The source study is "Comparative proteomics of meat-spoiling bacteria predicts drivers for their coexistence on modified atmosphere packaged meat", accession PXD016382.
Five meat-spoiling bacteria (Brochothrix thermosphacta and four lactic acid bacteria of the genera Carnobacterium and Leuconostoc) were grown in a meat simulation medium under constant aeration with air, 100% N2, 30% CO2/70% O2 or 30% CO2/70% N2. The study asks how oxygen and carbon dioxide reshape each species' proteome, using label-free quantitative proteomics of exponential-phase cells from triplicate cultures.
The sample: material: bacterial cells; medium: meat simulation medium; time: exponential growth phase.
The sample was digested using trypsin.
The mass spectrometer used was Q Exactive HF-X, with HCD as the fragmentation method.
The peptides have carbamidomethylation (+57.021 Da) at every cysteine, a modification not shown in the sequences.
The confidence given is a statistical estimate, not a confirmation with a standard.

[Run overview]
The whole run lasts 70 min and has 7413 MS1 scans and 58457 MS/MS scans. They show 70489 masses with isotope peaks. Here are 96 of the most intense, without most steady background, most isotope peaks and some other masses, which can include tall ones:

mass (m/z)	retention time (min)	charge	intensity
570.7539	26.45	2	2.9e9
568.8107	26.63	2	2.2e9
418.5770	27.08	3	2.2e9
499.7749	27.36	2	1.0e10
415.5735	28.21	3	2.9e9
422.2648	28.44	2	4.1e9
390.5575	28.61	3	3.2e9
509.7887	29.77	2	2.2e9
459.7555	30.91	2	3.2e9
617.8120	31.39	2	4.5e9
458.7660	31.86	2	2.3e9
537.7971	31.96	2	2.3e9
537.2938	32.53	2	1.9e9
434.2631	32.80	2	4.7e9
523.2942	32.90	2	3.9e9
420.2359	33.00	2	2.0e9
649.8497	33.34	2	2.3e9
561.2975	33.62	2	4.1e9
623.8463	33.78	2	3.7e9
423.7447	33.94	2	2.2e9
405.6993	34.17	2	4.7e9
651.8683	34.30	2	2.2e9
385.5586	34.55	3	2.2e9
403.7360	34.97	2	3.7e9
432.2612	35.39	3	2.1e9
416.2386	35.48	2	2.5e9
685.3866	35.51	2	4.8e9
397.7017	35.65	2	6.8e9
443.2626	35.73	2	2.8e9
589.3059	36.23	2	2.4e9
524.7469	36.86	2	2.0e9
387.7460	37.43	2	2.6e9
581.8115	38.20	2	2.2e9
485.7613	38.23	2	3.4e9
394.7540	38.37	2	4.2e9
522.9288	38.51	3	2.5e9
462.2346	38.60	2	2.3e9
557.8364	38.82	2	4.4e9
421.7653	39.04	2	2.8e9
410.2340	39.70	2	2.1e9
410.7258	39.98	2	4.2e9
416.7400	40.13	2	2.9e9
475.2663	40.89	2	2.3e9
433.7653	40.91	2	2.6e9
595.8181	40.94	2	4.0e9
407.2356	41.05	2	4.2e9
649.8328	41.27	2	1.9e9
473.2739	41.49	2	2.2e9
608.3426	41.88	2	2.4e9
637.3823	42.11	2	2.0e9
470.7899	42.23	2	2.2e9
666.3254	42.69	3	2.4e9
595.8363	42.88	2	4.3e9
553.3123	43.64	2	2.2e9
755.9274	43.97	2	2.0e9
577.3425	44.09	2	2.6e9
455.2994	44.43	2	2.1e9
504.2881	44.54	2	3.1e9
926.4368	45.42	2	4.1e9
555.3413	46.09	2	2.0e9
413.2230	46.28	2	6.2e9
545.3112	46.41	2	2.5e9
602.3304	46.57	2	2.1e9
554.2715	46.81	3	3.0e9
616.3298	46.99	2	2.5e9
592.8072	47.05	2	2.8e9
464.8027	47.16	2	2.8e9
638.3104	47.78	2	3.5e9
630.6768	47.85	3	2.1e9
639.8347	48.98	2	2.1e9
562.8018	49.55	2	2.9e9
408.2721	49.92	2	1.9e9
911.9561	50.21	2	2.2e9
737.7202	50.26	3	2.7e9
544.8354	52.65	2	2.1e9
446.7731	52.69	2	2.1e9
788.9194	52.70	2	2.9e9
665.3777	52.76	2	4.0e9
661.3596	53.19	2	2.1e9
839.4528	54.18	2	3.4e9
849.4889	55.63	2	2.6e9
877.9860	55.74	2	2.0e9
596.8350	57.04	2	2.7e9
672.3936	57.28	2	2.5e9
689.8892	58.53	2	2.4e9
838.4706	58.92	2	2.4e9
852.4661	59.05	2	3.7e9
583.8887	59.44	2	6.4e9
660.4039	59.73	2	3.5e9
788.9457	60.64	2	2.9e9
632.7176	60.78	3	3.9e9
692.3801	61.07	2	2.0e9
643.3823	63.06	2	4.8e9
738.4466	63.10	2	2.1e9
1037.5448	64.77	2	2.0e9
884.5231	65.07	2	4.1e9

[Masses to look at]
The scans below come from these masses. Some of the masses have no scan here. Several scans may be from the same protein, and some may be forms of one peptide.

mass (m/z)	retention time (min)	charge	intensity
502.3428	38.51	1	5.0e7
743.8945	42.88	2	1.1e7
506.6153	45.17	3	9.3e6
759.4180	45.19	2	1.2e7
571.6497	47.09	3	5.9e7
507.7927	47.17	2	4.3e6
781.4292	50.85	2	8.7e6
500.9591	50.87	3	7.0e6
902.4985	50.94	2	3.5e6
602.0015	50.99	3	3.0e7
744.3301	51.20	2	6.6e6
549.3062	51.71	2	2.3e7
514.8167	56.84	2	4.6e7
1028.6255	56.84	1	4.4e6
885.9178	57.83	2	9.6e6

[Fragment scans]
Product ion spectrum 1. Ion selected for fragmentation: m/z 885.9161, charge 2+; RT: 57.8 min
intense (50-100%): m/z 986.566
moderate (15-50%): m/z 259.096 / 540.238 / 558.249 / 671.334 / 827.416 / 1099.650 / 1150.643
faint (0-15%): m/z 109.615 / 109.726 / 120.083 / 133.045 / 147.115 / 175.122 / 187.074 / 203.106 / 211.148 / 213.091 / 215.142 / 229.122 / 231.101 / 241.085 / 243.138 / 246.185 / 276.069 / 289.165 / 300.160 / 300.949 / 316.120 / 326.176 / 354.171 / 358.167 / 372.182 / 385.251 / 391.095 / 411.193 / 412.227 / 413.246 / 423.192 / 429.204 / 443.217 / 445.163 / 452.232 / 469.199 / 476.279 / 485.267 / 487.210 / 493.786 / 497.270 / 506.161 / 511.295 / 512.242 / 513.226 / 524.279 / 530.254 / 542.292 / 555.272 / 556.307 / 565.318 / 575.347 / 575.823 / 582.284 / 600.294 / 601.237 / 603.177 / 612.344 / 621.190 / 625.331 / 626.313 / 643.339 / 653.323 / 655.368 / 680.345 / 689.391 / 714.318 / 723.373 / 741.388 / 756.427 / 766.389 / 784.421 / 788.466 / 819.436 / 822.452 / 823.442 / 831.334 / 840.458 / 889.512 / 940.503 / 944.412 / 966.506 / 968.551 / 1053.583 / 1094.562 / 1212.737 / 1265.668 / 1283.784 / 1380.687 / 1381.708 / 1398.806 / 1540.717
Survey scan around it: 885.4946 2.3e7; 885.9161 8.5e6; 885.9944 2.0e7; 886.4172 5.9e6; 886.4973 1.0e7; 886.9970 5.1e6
What each peak is: 175.122 y1 +R; 289.165 y2 +N; 452.232 y3 +Y; 565.318 y4 +I; 680.345 y5 +D; 827.416 y6 +F; 940.503 y7 +I; 1053.583 y8 +L; 1150.643 y9 +P; 575.823 y9++; 1265.668 y10 +D; 1380.687 y11 +D; 1540.717 y12 +C; 231.101 b2 +TE; 506.161 b4 +CD; 621.190 b5 +D; 831.334 b7 +PL; 944.412 b8 +I; 213.091 b2-H2O; 603.177 b5-H2O; 203.106 a2; 326.176 internal DPL; 391.095 internal CDD; 120.083 F immonium; 133.045 C(cam) immonium
Interpretation: TECDDPLIFDIYNR
Certainty: 99%
Source protein: GNAT family N-acetyltransferase (CNY62_07445, A0A1D2L1U7)
Probable second peptide in the scan: EEIDALIPTVNVTEVK [z=2] - 147.115 y1; 246.185 y2; 259.096 b2; 372.182 b3; 476.279 y4; 487.210 b4; 558.249 b5; 575.347 y5; 671.334 b6; 689.391 y6; 784.421 b7; 788.466 y7; 889.512 y8; 986.566 y9; 1099.650 y10; 1212.737 y11; 1398.806 y13

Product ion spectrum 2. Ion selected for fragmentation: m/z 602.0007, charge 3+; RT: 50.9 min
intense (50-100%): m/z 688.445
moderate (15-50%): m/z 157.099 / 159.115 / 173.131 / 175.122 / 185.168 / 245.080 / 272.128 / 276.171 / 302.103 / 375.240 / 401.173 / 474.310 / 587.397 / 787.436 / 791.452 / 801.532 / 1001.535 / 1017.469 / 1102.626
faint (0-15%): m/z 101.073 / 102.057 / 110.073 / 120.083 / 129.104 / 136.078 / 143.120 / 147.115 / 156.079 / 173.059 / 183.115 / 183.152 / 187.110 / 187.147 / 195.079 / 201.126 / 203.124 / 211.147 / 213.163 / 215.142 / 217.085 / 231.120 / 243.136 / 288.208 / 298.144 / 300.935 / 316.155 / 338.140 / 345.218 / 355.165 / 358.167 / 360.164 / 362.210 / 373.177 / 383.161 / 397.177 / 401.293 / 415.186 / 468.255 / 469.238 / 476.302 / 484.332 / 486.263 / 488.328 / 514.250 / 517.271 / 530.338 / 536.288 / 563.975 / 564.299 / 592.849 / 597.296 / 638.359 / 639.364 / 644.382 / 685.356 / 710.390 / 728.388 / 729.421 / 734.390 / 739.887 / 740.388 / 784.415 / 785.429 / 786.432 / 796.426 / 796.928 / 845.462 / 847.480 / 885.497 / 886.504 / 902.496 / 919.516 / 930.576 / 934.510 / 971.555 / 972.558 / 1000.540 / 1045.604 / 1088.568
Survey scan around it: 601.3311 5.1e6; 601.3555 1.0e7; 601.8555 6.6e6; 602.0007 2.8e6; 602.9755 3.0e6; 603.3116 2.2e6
What each peak is: 175.122 y1 +R; 288.208 y2 +L; 401.293 y3 +L; 530.338 y4 +E; 644.382 y5 +N; 791.452 y6 +F; 919.516 y7 +Q; 796.426 y13++; 213.163 b2 +LV; 685.356 b6; 185.168 a2; 902.496 prec++; 101.073 Q immonium; 102.057 E immonium; 120.083 F immonium; 796.928 y13++ iso1
Interpretation: LVNKDDVTQFNELLR
Certainty: 90%
Source protein: GNAT family N-acetyltransferase (CNY62_07445, A0A1D2L1U7)
Probable second peptide in the scan: VGDELTLVVTR [z=2] - 157.099 b2; 272.128 b3; 276.171 y2; 375.240 y3; 401.173 b4; 474.310 y4; 587.397 y5; 688.445 y6; 728.388 b7; 801.532 y7; 930.576 y8; 1045.604 y9; 1102.626 y10

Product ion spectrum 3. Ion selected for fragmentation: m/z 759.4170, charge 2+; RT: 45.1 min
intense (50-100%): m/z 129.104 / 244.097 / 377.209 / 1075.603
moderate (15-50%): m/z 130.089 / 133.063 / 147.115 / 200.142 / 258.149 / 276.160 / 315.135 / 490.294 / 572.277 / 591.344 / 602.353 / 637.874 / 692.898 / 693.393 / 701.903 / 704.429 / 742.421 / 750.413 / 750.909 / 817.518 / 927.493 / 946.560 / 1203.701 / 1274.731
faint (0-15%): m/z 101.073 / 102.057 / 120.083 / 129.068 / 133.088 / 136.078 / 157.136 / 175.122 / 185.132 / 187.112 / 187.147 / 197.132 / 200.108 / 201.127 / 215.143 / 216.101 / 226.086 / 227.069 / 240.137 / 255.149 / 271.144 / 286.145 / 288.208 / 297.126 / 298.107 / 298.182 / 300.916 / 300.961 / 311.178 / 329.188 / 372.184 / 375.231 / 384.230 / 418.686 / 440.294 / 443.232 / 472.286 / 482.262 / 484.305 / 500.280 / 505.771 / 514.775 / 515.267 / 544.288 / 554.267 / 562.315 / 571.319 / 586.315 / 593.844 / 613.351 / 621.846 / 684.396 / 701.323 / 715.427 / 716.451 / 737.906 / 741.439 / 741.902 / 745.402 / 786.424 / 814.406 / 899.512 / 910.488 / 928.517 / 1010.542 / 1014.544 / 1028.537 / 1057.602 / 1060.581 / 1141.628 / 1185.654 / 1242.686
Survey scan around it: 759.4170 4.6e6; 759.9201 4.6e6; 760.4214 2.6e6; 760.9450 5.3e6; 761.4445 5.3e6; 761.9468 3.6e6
What each peak is: 147.115 y1 +K; 276.160 y2 +E; 377.209 y3 +T; 490.294 y4 +L; 591.344 y5 +T; 704.429 y6 +L; 817.518 y7 +I; 946.560 y8 +E; 1075.603 y9 +E; 1203.701 y10 +K; 602.353 y10++; 1274.731 y11 +A; 637.874 y11++; 701.903 y12++ +Q; 244.097 b2 +DQ; 315.135 b3 +A; 443.232 b4 +K; 572.277 b5 +E; 701.323 b6 +E; 814.406 b7 +I; 927.493 b8 +L; 1028.537 b9 +T; 514.775 b9++; 1141.628 b10 +L; 571.319 b10++; 1242.686 b11 +T; 621.846 b11++; 129.104 y1-H2O; 130.089 y1-NH3; 258.149 y2-H2O; 472.286 y4-H2O; 1057.602 y9-H2O; 593.844 y10-NH3++; 692.898 y12-H2O++; 693.393 y12-NH3++; 226.086 b2-H2O; 227.069 b2-NH3; 297.126 b3-H2O; 298.107 b3-NH3; 554.267 b5-H2O; 505.771 b9-H2O++; 562.315 b10-H2O++; 216.101 a2; 750.413 prec-H2O++; 750.909 prec-NH3++; 187.147 internal LT-CO; 197.132 internal LT-H2O; 200.108 internal QA; 200.142 internal AK; 215.143 internal LT; 311.178 internal AKE-H2O; 329.188 internal AKE; 372.184 internal EEI; 500.280 internal KEEI; 101.073 Q immonium; 102.057 E immonium
Interpretation: DQAKEEILTLTEK
Certainty: 99%
Source protein: Ribonuclease Y (rny, A0A1D2LR56)

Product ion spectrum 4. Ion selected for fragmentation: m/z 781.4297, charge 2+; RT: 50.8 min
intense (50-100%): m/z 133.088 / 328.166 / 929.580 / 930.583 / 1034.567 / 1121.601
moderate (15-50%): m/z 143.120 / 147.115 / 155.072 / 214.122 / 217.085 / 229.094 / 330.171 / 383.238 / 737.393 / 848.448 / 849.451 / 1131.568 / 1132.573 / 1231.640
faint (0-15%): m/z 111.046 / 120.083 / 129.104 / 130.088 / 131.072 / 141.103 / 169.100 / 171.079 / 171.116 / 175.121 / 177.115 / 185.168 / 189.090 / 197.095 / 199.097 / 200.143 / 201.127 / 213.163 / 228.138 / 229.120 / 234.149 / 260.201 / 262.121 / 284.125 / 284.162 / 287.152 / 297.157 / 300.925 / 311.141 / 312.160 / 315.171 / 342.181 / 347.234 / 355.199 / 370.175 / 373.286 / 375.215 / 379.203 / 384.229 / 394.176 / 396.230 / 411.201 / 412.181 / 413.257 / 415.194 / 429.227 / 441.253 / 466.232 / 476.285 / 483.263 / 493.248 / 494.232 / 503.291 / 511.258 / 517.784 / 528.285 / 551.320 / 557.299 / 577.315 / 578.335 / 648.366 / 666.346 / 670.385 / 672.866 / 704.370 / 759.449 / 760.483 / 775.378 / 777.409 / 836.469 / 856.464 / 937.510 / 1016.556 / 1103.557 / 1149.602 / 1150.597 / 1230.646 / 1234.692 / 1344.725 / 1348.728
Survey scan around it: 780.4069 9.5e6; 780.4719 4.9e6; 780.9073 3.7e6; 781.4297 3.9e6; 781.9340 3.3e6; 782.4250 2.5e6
What each peak is: 147.115 y1 +K; 260.201 y2 +L; 503.291 y4 +QD; 737.393 y6 +SF; 836.469 y7 +V; 937.510 y8 +T; 1034.567 y9 +P; 517.784 y9++; 1121.601 y10 +S; 1234.692 y11 +L; 1348.728 y12 +N; 214.122 b2 +VN; 328.166 b3 +N; 441.253 b4 +L; 528.285 b5 +S; 129.104 y1-H2O; 130.088 y1-NH3; 1016.556 y9-H2O; 197.095 b2-NH3; 311.141 b3-NH3; 511.258 b5-NH3; 413.257 a4; 315.171 internal NLS; 342.181 internal NNL; 120.083 F immonium
Interpretation: VNNLSPTVSFQDLK
Certainty: 99%
Source protein: Cadherin domain-containing protein (CNY62_07645, A0A1D2LFK6)

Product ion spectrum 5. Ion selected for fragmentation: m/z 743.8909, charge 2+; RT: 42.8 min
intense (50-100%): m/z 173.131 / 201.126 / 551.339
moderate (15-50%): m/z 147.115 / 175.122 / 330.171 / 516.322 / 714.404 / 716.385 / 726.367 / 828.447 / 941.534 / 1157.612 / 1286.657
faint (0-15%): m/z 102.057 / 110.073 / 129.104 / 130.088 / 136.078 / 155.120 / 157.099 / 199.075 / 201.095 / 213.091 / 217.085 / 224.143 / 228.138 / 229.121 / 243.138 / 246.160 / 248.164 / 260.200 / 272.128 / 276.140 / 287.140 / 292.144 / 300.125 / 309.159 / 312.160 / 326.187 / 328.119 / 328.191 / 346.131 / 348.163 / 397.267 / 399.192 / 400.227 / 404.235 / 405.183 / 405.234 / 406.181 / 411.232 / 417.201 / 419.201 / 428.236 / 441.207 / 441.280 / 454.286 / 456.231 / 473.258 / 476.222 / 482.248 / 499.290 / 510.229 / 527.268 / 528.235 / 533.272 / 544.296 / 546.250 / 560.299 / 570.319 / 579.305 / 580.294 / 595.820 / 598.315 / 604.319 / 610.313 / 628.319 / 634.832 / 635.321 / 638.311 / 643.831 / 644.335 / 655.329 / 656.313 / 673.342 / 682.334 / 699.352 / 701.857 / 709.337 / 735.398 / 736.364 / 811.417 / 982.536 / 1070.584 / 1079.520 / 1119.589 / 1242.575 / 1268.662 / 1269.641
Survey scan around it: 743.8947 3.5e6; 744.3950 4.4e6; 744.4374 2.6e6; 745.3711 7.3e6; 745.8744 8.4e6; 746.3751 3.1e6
What each peak is: 147.115 y1 +K; 260.200 y2 +I; 397.267 y3 +H; 454.286 y4 +G; 551.339 y5 +P; 714.404 y6 +Y; 828.447 y7 +N; 941.534 y8 +L; 1070.584 y9 +E; 1157.612 y10 +S; 579.305 y10++; 1286.657 y11 +E; 643.831 y11++; 201.126 b2 +SI; 330.171 b3 +E; 417.201 b4 +S; 546.250 b5 +E; 129.104 y1-H2O; 130.088 y1-NH3; 811.417 y7-NH3; 1269.641 y11-NH3; 634.832 y11-H2O++; 635.321 y11-NH3++; 312.160 b3-H2O; 399.192 b4-H2O; 528.235 b5-H2O; 173.131 a2; 199.075 internal ES-H2O; 217.085 internal ES; 228.138 internal LN; 243.138 internal IE; 292.144 internal PGH; 328.119 internal ESE-H2O; 346.131 internal ESE; 102.057 E immonium; 110.073 H immonium; 136.078 Y immonium; 644.335 y11++ iso1
Interpretation: SIESELNYPGHIK
Certainty: 99%
Source protein: Ribonuclease Y (rny, A0A1D2LR56)

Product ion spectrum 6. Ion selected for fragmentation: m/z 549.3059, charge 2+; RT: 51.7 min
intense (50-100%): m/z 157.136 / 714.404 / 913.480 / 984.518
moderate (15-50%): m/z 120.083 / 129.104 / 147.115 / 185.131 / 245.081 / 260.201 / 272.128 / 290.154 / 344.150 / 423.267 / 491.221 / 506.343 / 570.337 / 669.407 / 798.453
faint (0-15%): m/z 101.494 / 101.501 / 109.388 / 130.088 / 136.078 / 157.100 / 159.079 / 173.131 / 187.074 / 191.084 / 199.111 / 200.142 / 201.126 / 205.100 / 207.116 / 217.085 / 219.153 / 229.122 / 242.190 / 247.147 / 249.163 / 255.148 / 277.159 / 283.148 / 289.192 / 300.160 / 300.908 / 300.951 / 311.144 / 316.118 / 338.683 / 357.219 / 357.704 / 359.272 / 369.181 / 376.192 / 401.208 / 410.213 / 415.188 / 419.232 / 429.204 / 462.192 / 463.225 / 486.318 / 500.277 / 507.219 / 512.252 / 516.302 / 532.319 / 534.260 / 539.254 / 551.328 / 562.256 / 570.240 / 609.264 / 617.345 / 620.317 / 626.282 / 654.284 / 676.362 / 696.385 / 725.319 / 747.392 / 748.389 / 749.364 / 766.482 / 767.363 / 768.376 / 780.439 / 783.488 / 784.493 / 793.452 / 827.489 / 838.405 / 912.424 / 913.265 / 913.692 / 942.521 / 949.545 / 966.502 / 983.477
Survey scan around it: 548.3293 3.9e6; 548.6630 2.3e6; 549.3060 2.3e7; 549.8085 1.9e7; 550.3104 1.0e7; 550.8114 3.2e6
What each peak is: 147.115 y1 +K; 260.201 y2 +L; 423.267 y3 +Y; 570.337 y4 +F; 669.407 y5 +V; 798.453 y6 +E; 913.480 y7 +D; 984.518 y8 +A; 185.131 b2 +LA; 300.160 b3 +D; 429.204 b4 +E; 838.405 b7 +VFY; 129.104 y1-H2O; 130.088 y1-NH3; 242.190 y2-H2O; 277.159 y4-NH3++; 780.439 y6-H2O; 966.502 y8-H2O; 157.136 a2; 401.208 a4; 159.079 internal AD-CO; 187.074 internal AD; 201.126 internal EV-CO; 217.085 internal DE-CO; 219.153 internal VF-CO; 229.122 internal EV; 245.081 internal DE; 247.147 internal VF; 283.148 internal FY-CO; 311.144 internal FY; 316.118 internal ADE; 344.150 internal DEV; 376.192 internal EVF; 410.213 internal VFY; 415.188 internal ADEV; 491.221 internal DEVF; 539.254 internal EVFY; 120.083 F immonium; 136.078 Y immonium
Interpretation: LADEVFYLK
Certainty: 99%
Source protein: GNAT family N-acetyltransferase (CNY62_07445, A0A1D2L1U7)
Probable second peptide in the scan: GVDIPTPFPR [z=2] - 157.100 b2; 272.128 b3; 516.302 y4; 617.345 y5; 714.404 y6; 827.489 y7; 942.521 y8

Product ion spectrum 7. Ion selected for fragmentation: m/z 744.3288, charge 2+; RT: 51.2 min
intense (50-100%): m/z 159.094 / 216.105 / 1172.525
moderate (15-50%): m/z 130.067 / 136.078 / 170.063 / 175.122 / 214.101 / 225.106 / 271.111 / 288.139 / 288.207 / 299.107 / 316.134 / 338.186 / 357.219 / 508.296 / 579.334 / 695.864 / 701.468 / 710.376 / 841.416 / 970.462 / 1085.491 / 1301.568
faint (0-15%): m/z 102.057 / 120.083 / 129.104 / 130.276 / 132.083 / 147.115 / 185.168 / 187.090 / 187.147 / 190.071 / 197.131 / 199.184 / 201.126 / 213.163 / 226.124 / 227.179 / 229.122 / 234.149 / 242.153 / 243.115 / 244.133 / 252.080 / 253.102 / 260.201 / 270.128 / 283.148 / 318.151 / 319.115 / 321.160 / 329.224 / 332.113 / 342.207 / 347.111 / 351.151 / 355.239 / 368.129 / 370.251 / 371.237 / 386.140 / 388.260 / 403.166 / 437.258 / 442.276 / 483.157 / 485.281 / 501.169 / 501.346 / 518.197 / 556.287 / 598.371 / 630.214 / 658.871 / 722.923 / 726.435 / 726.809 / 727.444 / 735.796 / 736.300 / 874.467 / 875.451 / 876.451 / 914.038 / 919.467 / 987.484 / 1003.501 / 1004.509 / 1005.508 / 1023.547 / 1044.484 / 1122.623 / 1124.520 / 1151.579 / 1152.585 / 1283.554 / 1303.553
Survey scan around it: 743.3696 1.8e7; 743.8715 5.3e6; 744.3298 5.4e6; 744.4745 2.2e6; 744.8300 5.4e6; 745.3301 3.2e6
What each peak is: 175.122 y1 +R; 338.186 y2 +Y; 437.258 y3 +V; 508.296 y4 +A; 579.334 y5 +A; 710.376 y6 +M; 841.416 y7 +M; 970.462 y8 +E; 1085.491 y9 +D; 1172.525 y10 +S; 1301.568 y11 +E; 316.134 b2 +WE; 403.166 b3 +S; 518.197 b4 +D; 321.160 y2-NH3; 1283.554 y11-H2O; 288.139 a2; 242.153 internal AAV; 332.113 internal ESD; 102.057 E immonium; 136.078 Y immonium; 159.094 W immonium
Interpretation: WESDEMMAAVYR
Certainty: 99%
Source protein: GNAT family N-acetyltransferase (CNY62_07445, A0A1D2L1U7)

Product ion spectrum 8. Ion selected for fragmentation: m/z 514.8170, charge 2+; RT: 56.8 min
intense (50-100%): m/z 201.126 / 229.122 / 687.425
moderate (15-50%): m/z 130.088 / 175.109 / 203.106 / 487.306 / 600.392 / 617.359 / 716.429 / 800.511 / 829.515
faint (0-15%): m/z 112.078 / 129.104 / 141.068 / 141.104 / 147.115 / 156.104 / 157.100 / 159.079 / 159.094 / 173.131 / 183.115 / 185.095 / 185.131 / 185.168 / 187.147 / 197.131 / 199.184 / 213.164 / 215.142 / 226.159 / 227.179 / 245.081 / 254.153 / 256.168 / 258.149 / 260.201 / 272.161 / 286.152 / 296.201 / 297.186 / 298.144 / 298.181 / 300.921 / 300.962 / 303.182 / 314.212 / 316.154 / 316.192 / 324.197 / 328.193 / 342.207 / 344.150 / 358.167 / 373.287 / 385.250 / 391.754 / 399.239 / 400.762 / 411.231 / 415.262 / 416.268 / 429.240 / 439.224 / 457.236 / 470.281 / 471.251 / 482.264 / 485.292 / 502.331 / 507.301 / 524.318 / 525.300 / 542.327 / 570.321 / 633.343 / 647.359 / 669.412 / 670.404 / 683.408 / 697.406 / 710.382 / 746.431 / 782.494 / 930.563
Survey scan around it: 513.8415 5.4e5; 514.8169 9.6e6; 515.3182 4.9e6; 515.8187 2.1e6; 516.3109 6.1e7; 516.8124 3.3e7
What each peak is: 303.182 y2 +QR; 416.268 y3 +I; 487.306 y4 +A; 600.392 y5 +L; 687.425 y6 +S; 800.511 y7 +L; 400.762 y7++; 229.122 b2 +DL; 342.207 b3 +L; 429.240 b4 +S; 542.327 b5 +L; 286.152 y2-NH3; 399.239 y3-NH3; 470.281 y4-NH3; 669.412 y6-H2O; 670.404 y6-NH3; 782.494 y7-H2O; 391.754 y7-H2O++; 324.197 b3-H2O; 411.231 b4-H2O; 524.318 b5-H2O; 201.126 a2; 314.212 a3; 185.131 internal LA; 199.184 internal LL-CO; 227.179 internal LL; 385.250 internal LSLA
Interpretation: DLLSLAIQR
Certainty: 99%
Source protein: Ribonuclease Y (rny, A0A1D2LR56)

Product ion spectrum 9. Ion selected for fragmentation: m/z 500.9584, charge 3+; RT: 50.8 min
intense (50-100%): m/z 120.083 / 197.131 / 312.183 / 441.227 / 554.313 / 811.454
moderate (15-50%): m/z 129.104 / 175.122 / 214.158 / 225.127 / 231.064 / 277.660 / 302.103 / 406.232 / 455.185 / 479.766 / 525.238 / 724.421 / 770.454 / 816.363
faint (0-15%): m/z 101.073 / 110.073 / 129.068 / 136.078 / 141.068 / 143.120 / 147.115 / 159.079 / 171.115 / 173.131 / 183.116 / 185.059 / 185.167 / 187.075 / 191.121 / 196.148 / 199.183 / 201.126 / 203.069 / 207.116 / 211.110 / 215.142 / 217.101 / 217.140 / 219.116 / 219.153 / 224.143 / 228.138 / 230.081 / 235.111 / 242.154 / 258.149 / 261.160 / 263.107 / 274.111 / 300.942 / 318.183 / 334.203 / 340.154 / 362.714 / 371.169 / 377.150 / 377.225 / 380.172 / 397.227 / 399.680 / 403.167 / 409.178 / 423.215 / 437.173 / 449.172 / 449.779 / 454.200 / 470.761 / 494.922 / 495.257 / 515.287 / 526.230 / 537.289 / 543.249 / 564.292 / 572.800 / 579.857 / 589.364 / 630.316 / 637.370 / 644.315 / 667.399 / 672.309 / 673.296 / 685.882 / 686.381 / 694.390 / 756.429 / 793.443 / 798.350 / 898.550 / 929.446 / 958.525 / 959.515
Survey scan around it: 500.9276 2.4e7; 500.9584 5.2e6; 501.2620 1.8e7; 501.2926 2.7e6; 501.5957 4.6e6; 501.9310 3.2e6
What each peak is: 147.115 y1 +K; 261.160 y2 +N; 318.183 y3 +G; 770.454 y7; 898.550 y8 +K; 449.779 y8++; 579.857 y10++ +FL; 637.370 y11++ +D; 694.390 y12++ +N; 228.138 b2 +LN; 129.104 y1-H2O; 685.882 y12-NH3++; 211.110 b2-NH3; 811.454 b7-NH3; 406.232 b7-NH3++; 120.083 F immonium; 686.381 y12-NH3++ iso1
Interpretation: LNDFLKPELLGNK
Certainty: 90%
Source protein: Cadherin domain-containing protein (CNY62_07645, A0A1D2LFK6)
Probable second peptide in the scan: QLDDAFSGIIEHR [z=3] - 175.122 y1; 242.154 b2; 312.183 y2; 441.227 y3; 543.249 b5; 554.313 y4; 667.399 y5; 724.421 y6; 958.525 y8

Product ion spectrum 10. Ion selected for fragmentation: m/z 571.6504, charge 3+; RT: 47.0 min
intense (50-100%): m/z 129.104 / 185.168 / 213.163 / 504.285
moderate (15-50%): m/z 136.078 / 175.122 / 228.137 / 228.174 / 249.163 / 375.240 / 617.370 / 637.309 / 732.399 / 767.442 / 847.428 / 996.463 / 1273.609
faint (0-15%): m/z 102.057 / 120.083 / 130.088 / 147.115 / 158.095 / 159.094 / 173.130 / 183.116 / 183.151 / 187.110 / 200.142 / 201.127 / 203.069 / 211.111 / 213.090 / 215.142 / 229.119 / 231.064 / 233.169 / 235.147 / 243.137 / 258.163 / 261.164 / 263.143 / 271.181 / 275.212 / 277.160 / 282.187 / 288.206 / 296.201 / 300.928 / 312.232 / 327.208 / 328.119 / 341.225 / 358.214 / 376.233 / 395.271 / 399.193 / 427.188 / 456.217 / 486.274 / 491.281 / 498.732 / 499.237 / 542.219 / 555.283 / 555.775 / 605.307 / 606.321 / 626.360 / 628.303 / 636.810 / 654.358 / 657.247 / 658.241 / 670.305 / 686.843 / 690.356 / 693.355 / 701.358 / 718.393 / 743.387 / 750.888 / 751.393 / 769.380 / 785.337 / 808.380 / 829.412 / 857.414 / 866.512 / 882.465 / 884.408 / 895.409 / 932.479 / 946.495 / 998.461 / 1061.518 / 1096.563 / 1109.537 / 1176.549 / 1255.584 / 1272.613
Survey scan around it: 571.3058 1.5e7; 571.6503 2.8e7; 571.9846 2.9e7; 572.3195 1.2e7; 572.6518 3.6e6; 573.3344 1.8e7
What each peak is: 175.122 y1 +R; 288.206 y2 +I; 375.240 y3 +S; 504.285 y4 +E; 617.370 y5 +L; 732.399 y6 +D; 847.428 y7 +D; 946.495 y8 +V; 1061.518 y9 +D; 1176.549 y10 +D; 1273.609 y11 +P; 637.309 y11++; 701.358 y12++ +K; 750.888 y13++ +V; 213.163 b2 +VI; 312.232 b3 +V; 767.442 b7; 866.512 b8 +V; 1096.563 b10 +DD; 158.095 y1-NH3; 271.181 y2-NH3; 358.214 y3-NH3; 486.274 y4-H2O; 829.412 y7-H2O; 1255.584 y11-H2O; 628.303 y11-H2O++; 185.168 a2; 173.130 internal SI-CO; 183.116 internal SI-H2O; 201.127 internal SI; 203.069 internal DD-CO; 213.090 internal PD; 215.142 internal LE-CO; 228.174 internal VK; 231.064 internal DD; 243.137 internal LE; 328.119 internal PDD; 427.188 internal PDDV; 456.217 internal KPDD; 542.219 internal PDDVD; 657.247 internal PDDVDD; 102.057 E immonium; 751.393 y13++ iso1
Interpretation: VIVKPDDVDDLESIR
Certainty: 99%
Source protein: Ribonuclease Y (rny, A0A1D2LR56)
Probable second peptide in the scan: INLVYLTSDSDTDKK [z=3] - 147.115 y1; 228.137 b2; 275.212 y2; 341.225 b3; 606.321 y5; 693.355 y6; 808.380 y7; 895.409 y8; 996.463 y9; 1272.613 y11

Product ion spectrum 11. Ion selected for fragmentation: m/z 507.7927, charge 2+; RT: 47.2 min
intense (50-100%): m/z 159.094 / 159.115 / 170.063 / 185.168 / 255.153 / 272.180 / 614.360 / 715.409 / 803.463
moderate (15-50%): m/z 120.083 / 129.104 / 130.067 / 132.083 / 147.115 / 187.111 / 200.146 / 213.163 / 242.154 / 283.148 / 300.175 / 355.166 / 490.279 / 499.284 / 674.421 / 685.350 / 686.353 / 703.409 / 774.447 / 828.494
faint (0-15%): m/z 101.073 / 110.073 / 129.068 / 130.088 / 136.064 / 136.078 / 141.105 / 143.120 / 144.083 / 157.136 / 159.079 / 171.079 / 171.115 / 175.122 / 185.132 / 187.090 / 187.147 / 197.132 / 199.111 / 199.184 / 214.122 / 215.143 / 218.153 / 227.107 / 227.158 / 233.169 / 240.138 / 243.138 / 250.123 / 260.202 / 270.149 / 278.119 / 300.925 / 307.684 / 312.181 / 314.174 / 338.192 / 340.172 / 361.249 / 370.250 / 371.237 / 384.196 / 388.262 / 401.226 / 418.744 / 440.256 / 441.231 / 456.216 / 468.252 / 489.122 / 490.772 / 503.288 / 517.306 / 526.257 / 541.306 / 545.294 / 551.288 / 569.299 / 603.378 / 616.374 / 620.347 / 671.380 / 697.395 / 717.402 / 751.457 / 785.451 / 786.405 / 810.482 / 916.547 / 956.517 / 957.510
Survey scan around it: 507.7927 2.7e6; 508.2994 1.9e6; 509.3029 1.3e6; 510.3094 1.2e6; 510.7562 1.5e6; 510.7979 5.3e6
What each peak is: 147.115 y1 +K; 260.202 y2 +L; 388.262 y3 +Q; 517.306 y4 +E; 614.360 y5 +P; 307.684 y5++; 715.409 y6 +T; 828.494 y7 +L; 300.175 b2 +WL; 401.226 b3 +T; 129.104 y1-H2O; 130.088 y1-NH3; 370.250 y3-H2O; 371.237 y3-NH3; 697.395 y6-H2O; 810.482 y7-H2O; 272.180 a2; 499.284 prec-NH3++; 355.166 internal PEQ; 456.216 internal TPEQ; 468.252 internal PEQL; 101.073 Q immonium; 159.094 W immonium
Interpretation: WLTPEQLK
Certainty: 99%
Source protein: 1-deoxy-D-xylulose-5-phosphate synthase (dxs, A0A2X0QWQ0)
Probable second peptide in the scan: VLEAIETLK [z=2] - 213.163 b2; 361.249 y3; 603.378 y5; 674.421 y6; 803.463 y7; 916.547 y8

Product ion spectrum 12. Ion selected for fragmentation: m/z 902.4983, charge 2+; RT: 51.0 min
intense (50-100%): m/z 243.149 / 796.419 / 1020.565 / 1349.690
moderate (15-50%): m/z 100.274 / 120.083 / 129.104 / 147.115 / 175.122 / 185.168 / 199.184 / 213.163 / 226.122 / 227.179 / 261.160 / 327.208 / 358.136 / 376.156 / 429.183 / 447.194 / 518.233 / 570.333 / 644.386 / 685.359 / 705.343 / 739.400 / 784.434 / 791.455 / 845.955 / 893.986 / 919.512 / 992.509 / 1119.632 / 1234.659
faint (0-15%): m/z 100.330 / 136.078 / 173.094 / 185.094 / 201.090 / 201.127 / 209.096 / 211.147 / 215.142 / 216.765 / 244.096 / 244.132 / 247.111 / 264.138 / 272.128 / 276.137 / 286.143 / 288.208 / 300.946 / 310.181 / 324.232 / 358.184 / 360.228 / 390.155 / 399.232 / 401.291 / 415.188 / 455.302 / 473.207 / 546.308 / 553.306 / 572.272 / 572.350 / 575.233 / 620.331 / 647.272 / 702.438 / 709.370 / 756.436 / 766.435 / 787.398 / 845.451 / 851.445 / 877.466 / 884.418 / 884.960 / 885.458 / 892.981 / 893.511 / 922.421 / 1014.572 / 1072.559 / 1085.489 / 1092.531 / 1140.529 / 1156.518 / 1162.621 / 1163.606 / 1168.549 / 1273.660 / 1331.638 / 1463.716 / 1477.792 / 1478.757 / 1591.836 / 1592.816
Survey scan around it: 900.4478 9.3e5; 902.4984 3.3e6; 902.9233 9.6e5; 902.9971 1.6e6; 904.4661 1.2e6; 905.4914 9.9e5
The same neutral mass as scan 2, in a different charge state and at about the same time. The peaks in common include scan 2's b6, y1, y2, y3, y5, y6, y7 and y13++.
What each peak is: 175.122 y1 +R; 288.208 y2 +L; 401.291 y3 +L; 644.386 y5 +NE; 791.455 y6 +F; 919.512 y7 +Q; 1020.565 y8 +T; 1119.632 y9 +V; 1234.659 y10 +D; 1349.690 y11 +D; 1477.792 y12 +K; 739.400 y12++; 1591.836 y13 +N; 796.419 y13++; 845.955 y14++ +V; 213.163 b2 +LV; 327.208 b3 +N; 455.302 b4 +K; 570.333 b5 +D; 685.359 b6 +D; 784.434 b7 +V; 310.181 b3-NH3; 553.306 b5-NH3; 185.168 a2; 756.436 a7; 893.986 prec-NH3++; 199.184 internal LL-CO; 201.127 internal VT; 227.179 internal LL; 243.149 internal NK; 244.096 internal NE; 244.132 internal KD; 276.137 internal QF; 473.207 internal NKDD; 120.083 F immonium
Interpretation: LVNKDDVTQFNELLR
Certainty: 99%
Source protein: GNAT family N-acetyltransferase (CNY62_07445, A0A1D2L1U7)

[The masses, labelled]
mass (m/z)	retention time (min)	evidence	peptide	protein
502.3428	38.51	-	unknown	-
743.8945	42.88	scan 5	SIESELNYPGHIK	rny
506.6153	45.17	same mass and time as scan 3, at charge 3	DQAKEEILTLTEK	rny
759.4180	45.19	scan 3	DQAKEEILTLTEK	rny
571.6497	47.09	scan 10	VIVKPDDVDDLESIR	rny
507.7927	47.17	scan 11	WLTPEQLK	dxs
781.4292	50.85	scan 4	VNNLSPTVSFQDLK	Cadherin domain-containing protein (A0A1D2LFK6)
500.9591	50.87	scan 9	LNDFLKPELLGNK	Cadherin domain-containing protein (A0A1D2LFK6)
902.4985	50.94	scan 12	LVNKDDVTQFNELLR	GNAT family N-acetyltransferase (A0A1D2L1U7)
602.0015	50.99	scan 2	LVNKDDVTQFNELLR	GNAT family N-acetyltransferase (A0A1D2L1U7)
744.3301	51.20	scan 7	WESDEMMAAVYR	GNAT family N-acetyltransferase (A0A1D2L1U7)
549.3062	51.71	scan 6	LADEVFYLK	GNAT family N-acetyltransferase (A0A1D2L1U7)
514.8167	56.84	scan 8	DLLSLAIQR	rny
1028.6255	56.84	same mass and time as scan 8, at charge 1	DLLSLAIQR	rny
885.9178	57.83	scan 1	TECDDPLIFDIYNR	GNAT family N-acetyltransferase (A0A1D2L1U7)

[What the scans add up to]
- Scans 1, 2, 6, 7 and 12: 4 peptides of GNAT family N-acetyltransferase (CNY62_07445, A0A1D2L1U7). These scans cover residues 14-28, 171-184, 206-217 and 231-239 of its 406 residues.
- Scans 3, 5, 8 and 10: 4 peptides of Ribonuclease Y (rny, A0A1D2LR56). These scans cover residues 153-165, 192-200, 472-486 and 494-506 of its 520 residues.
- Scans 4 and 9: 2 peptides of Cadherin domain-containing protein (CNY62_07645, A0A1D2LFK6). These scans cover residues 3-15 and 58-71 of its 104 residues.